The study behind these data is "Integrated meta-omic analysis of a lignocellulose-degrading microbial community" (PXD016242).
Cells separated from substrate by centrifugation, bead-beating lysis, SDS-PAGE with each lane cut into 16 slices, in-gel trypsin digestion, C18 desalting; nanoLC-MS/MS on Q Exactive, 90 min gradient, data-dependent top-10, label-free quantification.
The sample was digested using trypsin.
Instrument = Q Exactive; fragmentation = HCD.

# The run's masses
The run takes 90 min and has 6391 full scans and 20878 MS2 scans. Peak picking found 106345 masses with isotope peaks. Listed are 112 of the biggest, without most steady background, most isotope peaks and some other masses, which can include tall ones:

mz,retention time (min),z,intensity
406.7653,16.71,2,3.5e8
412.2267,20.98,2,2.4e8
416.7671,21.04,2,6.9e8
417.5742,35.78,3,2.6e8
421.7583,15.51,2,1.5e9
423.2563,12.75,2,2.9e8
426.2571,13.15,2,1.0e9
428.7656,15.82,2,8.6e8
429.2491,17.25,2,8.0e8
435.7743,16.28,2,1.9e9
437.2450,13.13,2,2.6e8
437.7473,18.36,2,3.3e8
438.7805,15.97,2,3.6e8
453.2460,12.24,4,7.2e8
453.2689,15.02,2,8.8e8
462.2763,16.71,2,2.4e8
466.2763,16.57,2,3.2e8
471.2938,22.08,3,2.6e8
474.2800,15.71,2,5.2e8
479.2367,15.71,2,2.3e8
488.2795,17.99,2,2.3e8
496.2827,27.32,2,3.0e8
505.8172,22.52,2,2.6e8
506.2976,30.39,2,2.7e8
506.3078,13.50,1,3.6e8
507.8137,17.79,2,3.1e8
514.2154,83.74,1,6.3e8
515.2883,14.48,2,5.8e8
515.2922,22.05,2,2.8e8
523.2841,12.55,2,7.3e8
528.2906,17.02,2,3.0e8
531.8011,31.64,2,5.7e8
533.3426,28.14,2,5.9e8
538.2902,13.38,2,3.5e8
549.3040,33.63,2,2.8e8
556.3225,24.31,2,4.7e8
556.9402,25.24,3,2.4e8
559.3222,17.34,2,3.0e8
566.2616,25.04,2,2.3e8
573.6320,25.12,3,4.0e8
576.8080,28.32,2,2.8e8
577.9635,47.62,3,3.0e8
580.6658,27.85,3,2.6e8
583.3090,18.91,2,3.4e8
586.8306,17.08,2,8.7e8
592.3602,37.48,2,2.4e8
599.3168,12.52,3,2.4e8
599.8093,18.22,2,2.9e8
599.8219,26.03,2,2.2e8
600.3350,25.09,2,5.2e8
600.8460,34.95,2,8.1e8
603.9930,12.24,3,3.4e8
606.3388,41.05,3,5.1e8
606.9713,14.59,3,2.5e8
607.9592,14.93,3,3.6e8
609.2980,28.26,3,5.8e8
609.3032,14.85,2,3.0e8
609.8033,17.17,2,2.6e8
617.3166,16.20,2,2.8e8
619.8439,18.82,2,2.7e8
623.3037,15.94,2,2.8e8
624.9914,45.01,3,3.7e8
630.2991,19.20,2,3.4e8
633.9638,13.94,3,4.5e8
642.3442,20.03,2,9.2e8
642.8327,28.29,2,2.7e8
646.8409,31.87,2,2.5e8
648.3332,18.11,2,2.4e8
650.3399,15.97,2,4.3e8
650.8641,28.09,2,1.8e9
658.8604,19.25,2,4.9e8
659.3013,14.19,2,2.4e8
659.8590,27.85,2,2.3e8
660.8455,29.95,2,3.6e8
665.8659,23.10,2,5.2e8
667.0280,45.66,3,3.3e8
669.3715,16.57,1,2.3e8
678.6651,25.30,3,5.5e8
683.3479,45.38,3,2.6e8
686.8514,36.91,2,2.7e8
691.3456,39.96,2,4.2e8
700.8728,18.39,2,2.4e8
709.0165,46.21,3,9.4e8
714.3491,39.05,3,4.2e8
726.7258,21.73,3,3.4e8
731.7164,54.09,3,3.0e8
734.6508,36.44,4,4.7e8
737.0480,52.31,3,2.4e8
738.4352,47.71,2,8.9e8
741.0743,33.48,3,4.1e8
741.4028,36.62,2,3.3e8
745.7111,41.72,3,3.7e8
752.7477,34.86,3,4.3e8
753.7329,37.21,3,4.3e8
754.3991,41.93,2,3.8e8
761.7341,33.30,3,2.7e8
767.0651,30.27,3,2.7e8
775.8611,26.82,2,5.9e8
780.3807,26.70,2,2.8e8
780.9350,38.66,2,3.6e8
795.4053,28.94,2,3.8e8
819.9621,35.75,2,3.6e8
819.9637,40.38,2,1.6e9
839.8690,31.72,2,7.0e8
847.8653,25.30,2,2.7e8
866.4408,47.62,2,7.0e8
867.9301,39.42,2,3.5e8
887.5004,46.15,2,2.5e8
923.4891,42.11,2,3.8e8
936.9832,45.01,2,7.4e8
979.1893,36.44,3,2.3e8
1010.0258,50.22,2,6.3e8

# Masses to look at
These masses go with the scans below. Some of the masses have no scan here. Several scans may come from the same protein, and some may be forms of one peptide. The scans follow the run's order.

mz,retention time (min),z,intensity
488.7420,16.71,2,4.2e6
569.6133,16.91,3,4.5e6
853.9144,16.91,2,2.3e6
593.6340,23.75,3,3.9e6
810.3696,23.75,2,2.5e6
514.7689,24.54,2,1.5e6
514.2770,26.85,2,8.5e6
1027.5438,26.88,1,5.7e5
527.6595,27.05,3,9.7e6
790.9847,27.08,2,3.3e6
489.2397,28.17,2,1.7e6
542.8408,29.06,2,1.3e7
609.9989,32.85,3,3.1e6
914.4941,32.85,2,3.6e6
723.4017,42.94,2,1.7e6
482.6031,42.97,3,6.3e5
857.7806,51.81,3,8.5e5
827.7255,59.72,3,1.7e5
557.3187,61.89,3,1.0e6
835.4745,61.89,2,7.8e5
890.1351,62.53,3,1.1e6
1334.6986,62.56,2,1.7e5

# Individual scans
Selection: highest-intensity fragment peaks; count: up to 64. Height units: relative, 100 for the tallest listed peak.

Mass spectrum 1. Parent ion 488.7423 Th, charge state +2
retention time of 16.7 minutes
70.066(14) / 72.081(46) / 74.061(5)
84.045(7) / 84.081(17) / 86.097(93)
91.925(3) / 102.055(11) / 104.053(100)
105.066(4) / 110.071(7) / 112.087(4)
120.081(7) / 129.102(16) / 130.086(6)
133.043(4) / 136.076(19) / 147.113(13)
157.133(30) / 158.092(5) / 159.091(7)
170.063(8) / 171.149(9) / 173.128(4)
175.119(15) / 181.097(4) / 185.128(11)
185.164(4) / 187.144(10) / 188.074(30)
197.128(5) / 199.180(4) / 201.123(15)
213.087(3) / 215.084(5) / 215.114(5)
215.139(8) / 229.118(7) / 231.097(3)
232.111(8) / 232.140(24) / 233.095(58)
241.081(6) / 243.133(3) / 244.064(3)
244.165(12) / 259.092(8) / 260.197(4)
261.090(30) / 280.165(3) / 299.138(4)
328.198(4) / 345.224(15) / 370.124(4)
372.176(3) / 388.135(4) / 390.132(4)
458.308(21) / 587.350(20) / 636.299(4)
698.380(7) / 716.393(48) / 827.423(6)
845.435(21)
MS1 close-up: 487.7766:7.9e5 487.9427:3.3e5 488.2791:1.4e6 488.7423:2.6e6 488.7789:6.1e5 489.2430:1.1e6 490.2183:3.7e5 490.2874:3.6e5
Top candidate: MEEELLGR - 99%
Annotation:
mz,ion
104.053,imm M
86.097,imm L/I
233.095,a2
716.393,y6
261.090,b2
232.140,y2
458.308,y4
845.435,y7
587.350,y5
345.224,y3
175.119,y1
102.055,imm E
259.092,internal-EE
215.139,internal-EL-CO
698.380,y6-H2O
84.045,imm E-H2O
241.081,internal-EE-H2O
827.423,y7-H2O
158.092,y1-NH3
215.114,y2-NH3
328.198,y3-NH3
112.087,imm R-NH3
390.132,b3
388.135,internal-EEE
370.124,internal-EEE-H2O
372.176,internal-EEL
243.133,internal-EL
231.097,internal-EE-CO

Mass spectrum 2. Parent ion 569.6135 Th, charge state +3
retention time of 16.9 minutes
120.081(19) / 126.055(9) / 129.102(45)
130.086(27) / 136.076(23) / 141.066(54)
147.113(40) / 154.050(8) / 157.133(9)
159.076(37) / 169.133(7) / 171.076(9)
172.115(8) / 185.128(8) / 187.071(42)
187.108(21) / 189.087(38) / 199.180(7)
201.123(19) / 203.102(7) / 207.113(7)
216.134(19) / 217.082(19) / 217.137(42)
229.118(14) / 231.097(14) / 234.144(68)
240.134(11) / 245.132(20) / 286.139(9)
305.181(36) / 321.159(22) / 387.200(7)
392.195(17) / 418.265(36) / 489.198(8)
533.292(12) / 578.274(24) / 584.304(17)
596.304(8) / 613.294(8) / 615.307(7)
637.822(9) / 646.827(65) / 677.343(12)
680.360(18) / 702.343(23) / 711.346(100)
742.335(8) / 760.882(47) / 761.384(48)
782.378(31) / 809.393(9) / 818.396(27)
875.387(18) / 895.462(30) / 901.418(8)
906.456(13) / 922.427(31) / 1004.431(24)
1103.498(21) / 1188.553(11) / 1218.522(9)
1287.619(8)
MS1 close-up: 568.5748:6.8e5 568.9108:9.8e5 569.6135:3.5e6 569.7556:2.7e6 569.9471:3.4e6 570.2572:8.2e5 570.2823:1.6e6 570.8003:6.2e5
Top candidate: ADVETREPEFDLASK - 99%
Annotation:
mz,ion
711.346,y12(2+)
234.144,y2
646.827,y11(2+)
761.384,y13(2+)+i
760.882,y13(2+)
129.102,y1-H2O
187.071,b2
147.113,y1
159.076,a2
305.181,y3
418.265,y4
130.086,y1-NH3
818.396,y14(2+)
702.343,y12-H2O(2+)
216.134,y2-H2O
201.123,y4-NH3(2+)
120.081,imm F
680.360,y6
229.118,internal-VE
231.097,internal-ET
906.456,y8
533.292,y5
157.133,internal-LA-CO
637.822,y11-H2O(2+)
286.139,b3
185.128,internal-LA
596.304,y10(2+)
489.198,internal-PEFD
387.200,internal-ETR
203.102,internal-ET-CO

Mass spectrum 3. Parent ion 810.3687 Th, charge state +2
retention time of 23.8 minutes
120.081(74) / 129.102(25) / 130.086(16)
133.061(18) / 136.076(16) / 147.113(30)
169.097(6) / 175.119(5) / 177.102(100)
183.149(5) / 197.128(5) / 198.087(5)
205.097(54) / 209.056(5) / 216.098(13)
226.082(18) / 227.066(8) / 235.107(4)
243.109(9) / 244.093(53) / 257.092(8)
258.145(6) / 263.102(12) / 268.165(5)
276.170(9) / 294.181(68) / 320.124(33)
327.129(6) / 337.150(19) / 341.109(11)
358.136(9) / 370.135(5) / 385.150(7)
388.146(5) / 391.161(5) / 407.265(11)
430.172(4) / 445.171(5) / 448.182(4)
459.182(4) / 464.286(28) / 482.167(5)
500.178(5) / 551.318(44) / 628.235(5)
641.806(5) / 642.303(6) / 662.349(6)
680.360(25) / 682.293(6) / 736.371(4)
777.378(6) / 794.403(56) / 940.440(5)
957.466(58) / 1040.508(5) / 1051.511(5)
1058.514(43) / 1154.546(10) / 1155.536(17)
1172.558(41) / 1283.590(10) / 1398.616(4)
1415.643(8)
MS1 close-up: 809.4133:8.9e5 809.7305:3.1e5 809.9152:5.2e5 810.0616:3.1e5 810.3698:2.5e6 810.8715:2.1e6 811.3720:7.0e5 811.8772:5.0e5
Top candidate: GFDQNTYNESGIFK - 99%
Annotation:
mz,ion
177.102,a2
120.081,imm F
294.181,y2
957.466,y8
794.403,y7
205.097,b2
244.093,internal-DQ
551.318,y5
1058.514,y9
1172.558,y10
320.124,b3
147.113,y1
464.286,y4
680.360,y6
129.102,y1-H2O
1155.536,y10-NH3
130.086,y1-NH3
136.076,imm Y
216.098,internal-NT
263.102,internal-FD
407.265,y3
1283.590,y11-NH3
1154.546,y10-H2O
276.170,y2-H2O
243.109,internal-QN
358.136,internal-DQN
1415.643,y12
777.378,y7-NH3
662.349,y6-H2O
258.145,internal-SGI
642.303,y11-NH3(2+)
641.806,y11-H2O(2+)
198.087,internal-NT-H2O
1040.508,y9-H2O
388.146,internal-NESG
391.161,internal-FDQ
940.440,y8-NH3
430.172,b4-H2O
235.107,internal-FD-CO
448.182,b4
1398.616,y12-NH3
459.182,internal-DQNT

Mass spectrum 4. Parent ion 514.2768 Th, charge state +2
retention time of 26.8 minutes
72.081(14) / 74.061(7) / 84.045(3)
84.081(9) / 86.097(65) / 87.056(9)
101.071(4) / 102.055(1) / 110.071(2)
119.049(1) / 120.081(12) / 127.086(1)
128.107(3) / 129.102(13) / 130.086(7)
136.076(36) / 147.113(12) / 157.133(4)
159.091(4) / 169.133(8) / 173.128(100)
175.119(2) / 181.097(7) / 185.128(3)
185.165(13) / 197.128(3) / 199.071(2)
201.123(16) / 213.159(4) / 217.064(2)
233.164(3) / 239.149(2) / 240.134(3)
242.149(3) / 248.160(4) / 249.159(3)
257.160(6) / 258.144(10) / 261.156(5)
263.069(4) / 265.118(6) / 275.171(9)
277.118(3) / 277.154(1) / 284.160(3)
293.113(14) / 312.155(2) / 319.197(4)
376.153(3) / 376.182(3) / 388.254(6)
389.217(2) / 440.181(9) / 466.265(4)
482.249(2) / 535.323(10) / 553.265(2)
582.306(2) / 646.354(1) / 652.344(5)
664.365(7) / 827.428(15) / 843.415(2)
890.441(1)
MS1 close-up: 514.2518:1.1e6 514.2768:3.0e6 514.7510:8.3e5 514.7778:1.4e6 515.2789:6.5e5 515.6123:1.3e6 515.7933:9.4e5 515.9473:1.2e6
Top candidate: SLYEFLQK - 99%
Annotation:
mz,ion
173.128,a2
86.097,imm L/I
136.076,imm Y
201.123,b2
827.428,y6
293.113,internal-YE
129.102,y1-H2O
120.081,imm F
147.113,y1
258.144,y2-NH3
535.323,y4
440.181,internal-YEF
84.081,imm K-NH3
275.171,y2
664.365,y5
130.086,y1-NH3
265.118,internal-YE-CO
257.160,y2-H2O
388.254,y3
101.071,imm Q
249.159,internal-LY-CO
242.149,internal-LQ
277.118,internal-EF
84.045,imm E-H2O
389.217,internal-FLQ
553.265,internal-LYEF
102.055,imm E
277.154,internal-LY
646.354,y5-H2O

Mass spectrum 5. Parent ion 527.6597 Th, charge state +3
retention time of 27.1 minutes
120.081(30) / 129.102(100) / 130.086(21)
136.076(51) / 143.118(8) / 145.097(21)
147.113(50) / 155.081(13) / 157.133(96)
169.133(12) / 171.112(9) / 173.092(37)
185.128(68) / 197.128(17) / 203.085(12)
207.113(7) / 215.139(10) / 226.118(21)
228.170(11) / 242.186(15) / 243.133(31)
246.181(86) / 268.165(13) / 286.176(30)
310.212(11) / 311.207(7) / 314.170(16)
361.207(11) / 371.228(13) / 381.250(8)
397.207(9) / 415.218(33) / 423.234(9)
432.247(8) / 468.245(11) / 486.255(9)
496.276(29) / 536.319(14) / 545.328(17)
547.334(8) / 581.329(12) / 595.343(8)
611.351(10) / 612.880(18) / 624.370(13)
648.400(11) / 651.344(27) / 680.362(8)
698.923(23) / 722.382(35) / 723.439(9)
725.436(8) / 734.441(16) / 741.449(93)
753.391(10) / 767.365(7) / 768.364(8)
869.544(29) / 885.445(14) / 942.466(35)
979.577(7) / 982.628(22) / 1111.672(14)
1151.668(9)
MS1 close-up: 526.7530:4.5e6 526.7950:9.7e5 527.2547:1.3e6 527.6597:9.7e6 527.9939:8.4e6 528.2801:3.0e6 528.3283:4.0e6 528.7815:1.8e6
Top candidate: LATALEIKPVLADVK - 99%
Annotation:
mz,ion
129.102,y1-H2O
157.133,a2
741.449,y7
246.181,y2
185.128,b2
147.113,y1
173.092,internal-AT
415.218,y4-NH3
243.133,internal-LE
286.176,b3
496.276,internal-PVLAD
869.544,y8
698.923,y13(2+)
982.628,y9
130.086,y1-NH3
145.097,internal-AT-CO
612.880,y11(2+)
197.128,internal-PV
545.328,y5
314.170,internal-ALE
734.441,y14(2+)
242.186,internal-IK
1111.672,y10
268.165,b3-H2O
371.228,y7(2+)
155.081,internal-AT-H2O
581.329,b6-H2O
169.133,internal-PV-CO
361.207,y3
648.400,y12(2+)
310.212,internal-PVL
228.170,y2-H2O
215.139,internal-LE-CO
723.439,y7-H2O
381.250,internal-PVLA
725.436,y14-H2O(2+)
547.334,y10-H2O(2+)
432.247,y4
595.343,internal-PVLADV

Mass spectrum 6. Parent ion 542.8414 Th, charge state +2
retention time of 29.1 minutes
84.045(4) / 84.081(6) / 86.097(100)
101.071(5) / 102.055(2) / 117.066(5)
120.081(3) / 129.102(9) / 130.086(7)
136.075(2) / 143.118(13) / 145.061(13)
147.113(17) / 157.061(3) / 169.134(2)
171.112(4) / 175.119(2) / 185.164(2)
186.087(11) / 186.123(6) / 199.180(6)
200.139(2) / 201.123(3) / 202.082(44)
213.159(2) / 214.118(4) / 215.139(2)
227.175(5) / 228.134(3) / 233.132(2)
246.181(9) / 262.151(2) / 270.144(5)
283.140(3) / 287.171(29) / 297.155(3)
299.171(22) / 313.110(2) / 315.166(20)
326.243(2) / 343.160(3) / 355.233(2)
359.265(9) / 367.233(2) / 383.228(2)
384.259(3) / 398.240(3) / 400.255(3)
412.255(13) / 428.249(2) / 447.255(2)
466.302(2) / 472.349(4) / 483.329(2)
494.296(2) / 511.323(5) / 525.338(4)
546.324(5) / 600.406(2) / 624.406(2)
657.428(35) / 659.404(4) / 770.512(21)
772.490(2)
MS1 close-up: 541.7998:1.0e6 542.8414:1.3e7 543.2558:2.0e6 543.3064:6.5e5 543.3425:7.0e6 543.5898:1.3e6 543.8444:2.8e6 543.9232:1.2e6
Top candidate: SGGLIGQILVK - 99%
Annotation:
mz,ion
86.097,imm L/I
202.082,b3
657.428,y6
287.171,a4
299.171,internal-IGQ
770.512,y7
315.166,b4
147.113,y1
412.255,internal-LIGQ
145.061,b2
143.118,internal-GL-CO
186.087,internal-GQ
129.102,y1-H2O
246.181,y2
359.265,y3
130.086,y1-NH3
84.081,imm K-NH3
199.180,internal-LI-CO
117.066,a2
227.175,internal-LI
101.071,imm Q
472.349,y4
171.112,internal-GL
84.045,imm Q-NH3
400.255,a5
228.134,internal-GGL
297.155,b4-H2O
185.164,internal-LV-CO
355.233,internal-QIL
213.159,internal-LV
428.249,b5
600.406,y5
326.243,internal-ILV

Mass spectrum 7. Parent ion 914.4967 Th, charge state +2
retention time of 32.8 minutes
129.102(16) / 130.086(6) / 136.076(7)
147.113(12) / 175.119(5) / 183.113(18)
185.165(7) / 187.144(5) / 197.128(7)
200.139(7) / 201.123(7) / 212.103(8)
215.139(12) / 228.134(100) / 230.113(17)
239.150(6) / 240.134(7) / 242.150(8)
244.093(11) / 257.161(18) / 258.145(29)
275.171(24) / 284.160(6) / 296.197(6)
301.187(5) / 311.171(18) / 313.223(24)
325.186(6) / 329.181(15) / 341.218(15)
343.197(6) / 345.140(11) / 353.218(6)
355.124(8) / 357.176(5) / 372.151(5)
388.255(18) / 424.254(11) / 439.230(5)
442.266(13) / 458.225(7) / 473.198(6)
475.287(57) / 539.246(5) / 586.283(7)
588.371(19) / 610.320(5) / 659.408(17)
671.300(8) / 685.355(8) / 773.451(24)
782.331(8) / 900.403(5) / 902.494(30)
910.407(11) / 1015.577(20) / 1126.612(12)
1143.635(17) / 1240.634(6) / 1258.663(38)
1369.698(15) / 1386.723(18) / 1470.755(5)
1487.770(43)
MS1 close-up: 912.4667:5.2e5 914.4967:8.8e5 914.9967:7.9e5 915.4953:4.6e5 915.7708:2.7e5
Top candidate: AGVITQDQLENALSIQK - 99%
Annotation:
mz,ion
228.134,b3
475.287,y4
1487.770,y13
1258.663,y11
902.494,y8
258.145,y2-NH3
773.451,y7
313.223,a4
275.171,y2
1015.577,y9
588.371,y5
1386.723,y12
388.255,y3
257.161,y2-H2O
311.171,internal-SIQ-H2O
183.113,internal-LS-H2O
1143.635,y10
659.408,y6
230.113,internal-TQ
129.102,y1-H2O
329.181,internal-SIQ
1369.698,y12-NH3
341.218,b4
442.266,b5
215.139,internal-IT
147.113,y1
1126.612,y10-NH3
244.093,internal-QD
345.140,internal-TQD
424.254,b5-H2O
242.150,internal-QL
685.355,b7
212.103,internal-TQ-H2O
197.128,internal-IT-H2O
458.225,internal-ITQD
200.139,a3
201.123,internal-LS
343.197,internal-ITQ
473.198,internal-TQDQ
130.086,y1-NH3
325.186,internal-ITQ-H2O
372.151,internal-QDQ
187.144,internal-IT-CO
1470.755,y13-NH3
357.176,internal-DQL

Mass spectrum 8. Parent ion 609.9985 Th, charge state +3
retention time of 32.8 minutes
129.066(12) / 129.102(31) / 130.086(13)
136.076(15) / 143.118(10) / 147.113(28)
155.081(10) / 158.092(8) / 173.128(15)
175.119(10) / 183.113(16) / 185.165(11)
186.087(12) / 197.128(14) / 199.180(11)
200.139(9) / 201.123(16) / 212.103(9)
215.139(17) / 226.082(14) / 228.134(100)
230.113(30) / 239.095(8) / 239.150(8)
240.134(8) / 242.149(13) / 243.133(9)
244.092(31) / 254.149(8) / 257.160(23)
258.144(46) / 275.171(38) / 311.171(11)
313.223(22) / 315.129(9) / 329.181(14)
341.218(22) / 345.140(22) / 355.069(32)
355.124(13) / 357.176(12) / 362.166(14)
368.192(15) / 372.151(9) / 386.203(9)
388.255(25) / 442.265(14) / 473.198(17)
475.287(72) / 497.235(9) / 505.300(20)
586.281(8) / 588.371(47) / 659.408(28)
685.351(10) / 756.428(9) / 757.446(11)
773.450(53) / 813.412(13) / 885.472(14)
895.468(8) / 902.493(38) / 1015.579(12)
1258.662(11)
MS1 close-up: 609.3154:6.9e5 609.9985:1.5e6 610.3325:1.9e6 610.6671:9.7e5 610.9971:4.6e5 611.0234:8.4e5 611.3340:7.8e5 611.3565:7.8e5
Same neutral mass as scan 7, at another charge and at about the same time. Recurring here: that scan's y3, y4, y5, y6, y7, y8, y9 and y11.
Top candidate: AGVITQDQLENALSIQK - 99%
Annotation:
mz,ion
228.134,b3
475.287,y4
773.450,y7
588.371,y5
258.144,y2-NH3
902.493,y8
275.171,y2
129.102,y1-H2O
244.092,internal-QD
230.113,internal-TQ
659.408,y6
147.113,y1
388.255,y3
257.160,y2-H2O
341.218,b4
345.140,internal-TQD
313.223,a4
473.198,internal-TQDQ
215.139,internal-IT
183.113,internal-LS-H2O
201.123,internal-LS
173.128,internal-LS-CO
885.472,y8-NH3
329.181,internal-SIQ
197.128,internal-IT-H2O
442.265,b5
242.149,internal-QL
813.412,b8
130.086,y1-NH3
186.087,internal-NA
129.066,b2
357.176,internal-DQL
1015.579,y9
1258.662,y11
311.171,internal-SIQ-H2O
685.351,b7
756.428,y7-NH3
243.133,internal-LE
212.103,internal-TQ-H2O
200.139,a3
372.151,internal-QDQ
386.203,internal-NALS
315.129,internal-ENA
158.092,internal-NA-CO

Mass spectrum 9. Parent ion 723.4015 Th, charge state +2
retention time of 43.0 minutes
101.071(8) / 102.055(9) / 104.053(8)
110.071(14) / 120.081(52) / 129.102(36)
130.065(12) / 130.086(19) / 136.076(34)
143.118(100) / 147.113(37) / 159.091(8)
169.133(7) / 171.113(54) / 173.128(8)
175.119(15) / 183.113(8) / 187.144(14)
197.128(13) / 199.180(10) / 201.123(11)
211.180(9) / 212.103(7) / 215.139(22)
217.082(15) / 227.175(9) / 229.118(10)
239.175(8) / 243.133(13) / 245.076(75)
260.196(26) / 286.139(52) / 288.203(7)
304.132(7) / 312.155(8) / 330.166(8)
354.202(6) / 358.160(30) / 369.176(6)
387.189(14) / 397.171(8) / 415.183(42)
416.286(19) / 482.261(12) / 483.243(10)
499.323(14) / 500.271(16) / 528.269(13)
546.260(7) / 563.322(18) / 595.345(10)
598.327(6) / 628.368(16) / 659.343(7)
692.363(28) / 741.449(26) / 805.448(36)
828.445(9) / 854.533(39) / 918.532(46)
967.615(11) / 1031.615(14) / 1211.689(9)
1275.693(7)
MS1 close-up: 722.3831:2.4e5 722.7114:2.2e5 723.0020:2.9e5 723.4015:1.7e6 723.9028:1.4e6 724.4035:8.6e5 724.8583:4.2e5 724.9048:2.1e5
Top candidate: GIDEILLEM[Oxidation]GVLK - 99%
Annotation:
mz,ion
143.118,a2
245.076,internal-DE
171.113,b2
286.139,b3
918.532,y8
415.183,b4
854.533,y8-CH4SO
147.113,y1
129.102,y1-H2O
805.448,y7
358.160,internal-IDE
692.363,y6
741.449,y7-CH4SO
260.196,y2
215.139,internal-EI-CO
130.086,y1-NH3
416.286,y4
563.322,y5
500.271,a5
628.368,y6-CH4SO
217.082,internal-DE-CO
387.189,a4
1031.615,y9
499.323,y5-CH4SO
528.269,b5
243.133,internal-EI
967.615,y9-CH4SO
201.123,internal-ID-CO
229.118,internal-ID
199.180,internal-IL-CO
102.055,imm E
227.175,internal-IL
1211.689,y11-CH4SO
104.053,imm M
397.171,b4-H2O
304.132,internal-M[Oxidation]GV
1275.693,y11

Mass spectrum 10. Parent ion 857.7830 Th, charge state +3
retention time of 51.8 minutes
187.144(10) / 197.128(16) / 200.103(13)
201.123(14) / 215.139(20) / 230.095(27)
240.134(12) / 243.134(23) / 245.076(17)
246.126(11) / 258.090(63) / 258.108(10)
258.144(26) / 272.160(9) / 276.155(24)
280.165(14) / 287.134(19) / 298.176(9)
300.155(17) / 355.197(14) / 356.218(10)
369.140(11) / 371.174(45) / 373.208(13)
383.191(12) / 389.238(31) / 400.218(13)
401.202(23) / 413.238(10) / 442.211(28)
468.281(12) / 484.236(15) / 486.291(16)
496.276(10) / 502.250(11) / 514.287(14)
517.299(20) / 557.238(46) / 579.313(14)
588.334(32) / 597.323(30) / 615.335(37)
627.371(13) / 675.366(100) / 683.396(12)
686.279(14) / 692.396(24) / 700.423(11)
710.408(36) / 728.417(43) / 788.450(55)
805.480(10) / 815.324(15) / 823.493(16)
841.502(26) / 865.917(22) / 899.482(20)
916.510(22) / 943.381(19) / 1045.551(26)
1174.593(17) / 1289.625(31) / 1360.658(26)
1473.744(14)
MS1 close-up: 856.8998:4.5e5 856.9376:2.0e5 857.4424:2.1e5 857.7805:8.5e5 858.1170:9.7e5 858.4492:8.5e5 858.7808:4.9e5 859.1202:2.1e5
Top candidate: LTTGLEIIPC[Carbamidomethyl]LADEEQISAQLEK - 99%
Annotation:
mz,ion
675.366,y6
258.090,internal-PC[Carbamidomethyl]
788.450,y7
557.238,internal-PC[Carbamidomethyl]LAD
371.174,internal-IPC[Carbamidomethyl]
728.417,b7
615.335,b6
710.408,b7-H2O
588.334,y5
1289.625,y11
389.238,y3
597.323,b6-H2O
442.211,internal-PC[Carbamidomethyl]LA
230.095,internal-PC[Carbamidomethyl]-CO
841.502,b8
1045.551,y9
258.144,y2-H2O
1360.658,y12
276.155,y2
243.134,internal-LE
401.202,internal-TGLE
916.510,y8
865.917,y15(2+)
215.139,b2
517.299,y4
899.482,y8-NH3
287.134,internal-SAQ
245.076,internal-DE
1174.593,y10
300.155,internal-GLE
197.128,b2-H2O
823.493,b8-H2O
486.291,b5
686.279,internal-PC[Carbamidomethyl]LADE
355.197,b4-H2O
201.123,internal-IS
1473.744,y13
200.103,internal-AQ
373.208,b4
400.218,internal-QISA
468.281,b5-H2O
700.423,a7
258.108,internal-EQ
356.218,internal-LEI
413.238,internal-GLEI
187.144,a2
298.176,b3-H2O
272.160,internal-TGL

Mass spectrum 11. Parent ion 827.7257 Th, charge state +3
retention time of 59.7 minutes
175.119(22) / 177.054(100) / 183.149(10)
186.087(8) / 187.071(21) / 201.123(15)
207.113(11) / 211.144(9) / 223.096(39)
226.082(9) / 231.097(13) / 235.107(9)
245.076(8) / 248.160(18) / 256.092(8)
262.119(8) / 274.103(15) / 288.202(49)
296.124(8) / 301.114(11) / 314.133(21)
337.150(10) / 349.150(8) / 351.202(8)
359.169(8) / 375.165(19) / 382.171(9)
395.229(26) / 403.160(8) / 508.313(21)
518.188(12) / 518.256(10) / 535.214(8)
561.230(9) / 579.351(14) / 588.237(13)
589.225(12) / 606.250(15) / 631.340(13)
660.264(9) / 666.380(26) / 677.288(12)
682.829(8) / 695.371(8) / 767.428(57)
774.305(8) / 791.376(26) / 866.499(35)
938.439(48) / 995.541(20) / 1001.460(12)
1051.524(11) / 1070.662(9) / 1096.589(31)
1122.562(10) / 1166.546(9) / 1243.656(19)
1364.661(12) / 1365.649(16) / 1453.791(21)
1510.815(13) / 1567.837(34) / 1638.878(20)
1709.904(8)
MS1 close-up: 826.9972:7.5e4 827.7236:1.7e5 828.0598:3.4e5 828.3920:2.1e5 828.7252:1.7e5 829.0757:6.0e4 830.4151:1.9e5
Top candidate: ENGVLTVAMSDPTDIFC[Carbamidomethyl]IDDIR - 90%
Annotation:
mz,ion
288.202,y2
938.439,y7
791.376,y6
175.119,y1
314.133,internal-DPT
631.340,y5
1364.661,y11
1051.524,y8
301.114,b3
518.256,y4
1166.546,y9
226.082,b2-H2O
382.171,b4-H2O
682.829,y11(2+)
695.371,b7-H2O
296.124,internal-DPT-H2O

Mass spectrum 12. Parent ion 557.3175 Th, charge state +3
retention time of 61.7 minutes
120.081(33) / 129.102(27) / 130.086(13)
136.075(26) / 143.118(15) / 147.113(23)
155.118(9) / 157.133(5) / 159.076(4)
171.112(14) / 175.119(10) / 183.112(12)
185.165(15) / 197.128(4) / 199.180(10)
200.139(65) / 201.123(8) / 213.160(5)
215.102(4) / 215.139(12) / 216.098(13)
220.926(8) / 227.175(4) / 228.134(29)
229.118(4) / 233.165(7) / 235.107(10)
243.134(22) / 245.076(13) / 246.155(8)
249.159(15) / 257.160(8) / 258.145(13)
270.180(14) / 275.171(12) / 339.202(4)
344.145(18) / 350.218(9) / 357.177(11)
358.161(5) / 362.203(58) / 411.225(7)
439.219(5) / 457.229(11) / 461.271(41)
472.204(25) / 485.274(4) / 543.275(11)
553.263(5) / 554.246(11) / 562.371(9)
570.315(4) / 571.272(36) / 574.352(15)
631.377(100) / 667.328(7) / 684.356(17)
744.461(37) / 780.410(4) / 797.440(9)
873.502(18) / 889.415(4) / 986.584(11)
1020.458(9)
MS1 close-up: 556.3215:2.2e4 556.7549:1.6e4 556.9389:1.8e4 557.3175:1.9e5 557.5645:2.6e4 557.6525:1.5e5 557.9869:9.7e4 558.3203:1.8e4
Top candidate: NIEDVLLELGLVSQK - 99%
Annotation:
mz,ion
631.377,y6
200.139,a2
362.203,y3
461.271,y4
744.461,y7
571.272,b5
228.134,b2
129.102,y1-H2O
472.204,b4
147.113,y1
243.134,internal-IE
344.145,internal-EDV
873.502,y8
684.356,b6
185.165,internal-VL-CO
143.118,internal-LG-CO
574.352,y5
171.112,internal-LG
270.180,internal-GLV
258.145,y2-NH3
245.076,internal-ED
216.098,internal-SQ
130.086,y1-NH3
215.139,internal-IE-CO
275.171,y2
357.177,b3
554.246,b5-NH3
986.584,y9
457.229,internal-IEDV
543.275,a5
199.180,internal-LL-CO
797.440,b7
257.160,y2-H2O
667.328,b6-NH3
358.161,internal-IED
213.160,internal-VL
553.263,b5-H2O
780.410,b7-NH3
227.175,internal-LL
215.102,internal-DV

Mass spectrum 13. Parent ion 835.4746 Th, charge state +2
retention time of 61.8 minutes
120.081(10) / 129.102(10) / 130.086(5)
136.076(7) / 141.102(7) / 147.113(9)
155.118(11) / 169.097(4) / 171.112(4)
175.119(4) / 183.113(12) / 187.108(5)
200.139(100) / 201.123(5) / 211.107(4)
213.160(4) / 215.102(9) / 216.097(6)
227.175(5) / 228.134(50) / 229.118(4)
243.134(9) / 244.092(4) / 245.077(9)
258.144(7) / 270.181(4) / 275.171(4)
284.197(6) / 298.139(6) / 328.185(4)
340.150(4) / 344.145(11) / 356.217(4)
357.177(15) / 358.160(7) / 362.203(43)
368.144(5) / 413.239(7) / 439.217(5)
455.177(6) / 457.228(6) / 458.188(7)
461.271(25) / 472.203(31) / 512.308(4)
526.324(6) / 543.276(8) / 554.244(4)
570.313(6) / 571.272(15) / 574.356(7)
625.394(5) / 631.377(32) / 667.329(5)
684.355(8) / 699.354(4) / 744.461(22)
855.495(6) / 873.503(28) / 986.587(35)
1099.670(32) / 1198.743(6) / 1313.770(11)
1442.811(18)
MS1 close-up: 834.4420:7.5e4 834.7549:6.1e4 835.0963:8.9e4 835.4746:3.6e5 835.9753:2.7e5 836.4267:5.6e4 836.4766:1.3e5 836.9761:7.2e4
Same neutral mass as scan 12, in a different charge state and at about the same time. Recurring here: that scan's y2, y3, y4, y5, y6, y7, y8 and y9.
Top candidate: NIEDVLLELGLVSQK - 99%
Annotation:
mz,ion
200.139,a2
228.134,b2
362.203,y3
986.587,y9
631.377,y6
1099.670,y10
472.203,b4
873.503,y8
461.271,y4
744.461,y7
1442.811,y13
571.272,b5
357.177,b3
1313.770,y12
344.145,internal-EDV
129.102,y1-H2O
215.102,internal-DV
147.113,y1
243.134,internal-IE
245.077,internal-ED
543.276,a5
684.355,b6
574.356,y5
413.239,internal-LELG
358.160,internal-IED
258.144,y2-NH3
455.177,b4-NH3
1198.743,y11
284.197,internal-LGL
216.097,internal-SQ
457.228,internal-IEDV
855.495,y8-H2O
187.108,internal-VS
130.086,y1-NH3
227.175,internal-LL
667.329,b6-NH3
211.107,b2-NH3
171.112,internal-LG
275.171,y2
554.244,b5-NH3
356.217,internal-LLE
340.150,b3-NH3
213.160,internal-VL
270.181,internal-GLV
169.097,internal-VS-H2O
328.185,internal-DVL

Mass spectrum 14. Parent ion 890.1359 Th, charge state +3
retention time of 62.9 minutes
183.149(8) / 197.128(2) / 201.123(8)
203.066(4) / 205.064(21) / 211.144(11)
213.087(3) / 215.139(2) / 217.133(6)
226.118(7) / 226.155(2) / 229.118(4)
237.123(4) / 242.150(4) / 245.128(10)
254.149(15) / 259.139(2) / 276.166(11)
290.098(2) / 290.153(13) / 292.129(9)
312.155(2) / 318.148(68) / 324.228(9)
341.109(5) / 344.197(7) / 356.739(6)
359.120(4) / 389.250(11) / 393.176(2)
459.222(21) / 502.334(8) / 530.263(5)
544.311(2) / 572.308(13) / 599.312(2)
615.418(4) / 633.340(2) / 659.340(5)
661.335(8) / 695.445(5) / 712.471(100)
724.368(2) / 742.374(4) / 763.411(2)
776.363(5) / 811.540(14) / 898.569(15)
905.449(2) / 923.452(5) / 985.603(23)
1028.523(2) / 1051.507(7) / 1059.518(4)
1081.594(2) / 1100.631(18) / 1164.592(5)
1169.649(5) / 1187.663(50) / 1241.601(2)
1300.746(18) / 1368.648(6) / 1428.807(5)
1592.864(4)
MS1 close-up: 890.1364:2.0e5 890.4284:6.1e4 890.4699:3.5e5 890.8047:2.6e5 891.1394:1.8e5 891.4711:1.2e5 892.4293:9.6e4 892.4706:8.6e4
Top candidate: M[Oxidation]GIPFVDLSTYQISDSSVPLLITR - 99%
Annotation:
mz,ion
712.471,y6
318.148,b3
1187.663,y11
985.603,y9
205.064,b2
459.222,internal-PFVD
1100.631,y10
1300.746,y12
254.149,b3-CH4SO
898.569,y8
811.540,y7
290.153,a3
572.308,internal-PFVDL
211.144,internal-IP
276.166,y2
389.250,y3
245.128,internal-PF
292.129,internal-YQ
324.228,internal-PLL
201.123,internal-LS
502.334,y4
661.335,b6
183.149,internal-IP-CO
344.197,internal-PFV
1368.648,b12
217.133,internal-PF-CO
356.739,y6(2+)
1169.649,y11-H2O
776.363,b7
659.340,internal-PFVDLS
695.445,y6-NH3
1428.807,y13
203.066,internal-SD
1059.518,b10-H2O
229.118,internal-DL
615.418,y5
242.150,internal-QI
215.139,internal-IT
197.128,internal-VP
259.139,y2-NH3
633.340,a6
290.098,internal-SDS
393.176,internal-TYQ

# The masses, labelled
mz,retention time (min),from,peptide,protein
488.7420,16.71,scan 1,MEEELLGR,Type II secretion system protein E (A3DEG0)
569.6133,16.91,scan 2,ADVETREPEFDLASK,Type II secretion system protein E (A3DEG0)
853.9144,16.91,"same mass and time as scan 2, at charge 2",ADVETREPEFDLASK,Type II secretion system protein E (A3DEG0)
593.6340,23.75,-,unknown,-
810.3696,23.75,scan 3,GFDQNTYNESGIFK,Type II secretion system protein E (A3DEG0)
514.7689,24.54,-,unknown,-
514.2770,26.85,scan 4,SLYEFLQK,Type II secretion system protein E (A3DEG0)
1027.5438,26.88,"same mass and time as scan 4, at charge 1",SLYEFLQK,Type II secretion system protein E (A3DEG0)
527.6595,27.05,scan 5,LATALEIKPVLADVK,Type II secretion system protein E (A3DEG0)
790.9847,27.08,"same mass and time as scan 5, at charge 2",LATALEIKPVLADVK,Type II secretion system protein E (A3DEG0)
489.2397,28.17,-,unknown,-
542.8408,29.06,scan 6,SGGLIGQILVK,Type II secretion system protein E (A3DEG0)
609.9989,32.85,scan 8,AGVITQDQLENALSIQK,Type II secretion system protein E (A3DEG0)
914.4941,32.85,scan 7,AGVITQDQLENALSIQK,Type II secretion system protein E (A3DEG0)
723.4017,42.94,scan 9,GIDEILLEM[Oxidation]GVLK,Type II secretion system protein E (A3DEG0)
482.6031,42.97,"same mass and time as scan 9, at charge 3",GIDEILLEM[Oxidation]GVLK,Type II secretion system protein E (A3DEG0)
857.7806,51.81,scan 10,LTTGLEIIPC[Carbamidomethyl]LADEEQISAQLEK,Type II secretion system protein E (A3DEG0)
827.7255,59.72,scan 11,ENGVLTVAMSDPTDIFC[Carbamidomethyl]IDDIR,Type II secretion system protein E (A3DEG0)
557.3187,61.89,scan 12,NIEDVLLELGLVSQK,Type II secretion system protein E (A3DEG0)
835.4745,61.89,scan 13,NIEDVLLELGLVSQK,Type II secretion system protein E (A3DEG0)
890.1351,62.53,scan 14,M[Oxidation]GIPFVDLSTYQISDSSVPLLITR,Type II secretion system protein E (A3DEG0)
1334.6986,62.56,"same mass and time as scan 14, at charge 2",M[Oxidation]GIPFVDLSTYQISDSSVPLLITR,Type II secretion system protein E (A3DEG0)

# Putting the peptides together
- Scans 1, 2, 3, 4, 5, 6, 7, 8, 9, 10, 11, 12, 13 and 14: 12 peptides of Type II secretion system protein E (Cthe_1107, A3DEG0, Acetivibrio thermocellus). These scans cover residues 8-20, 37-51, 61-84, 98-134, 171-178, 186-214, 224-240, 242-252, 260-267 and 327-349 of its 787 residues.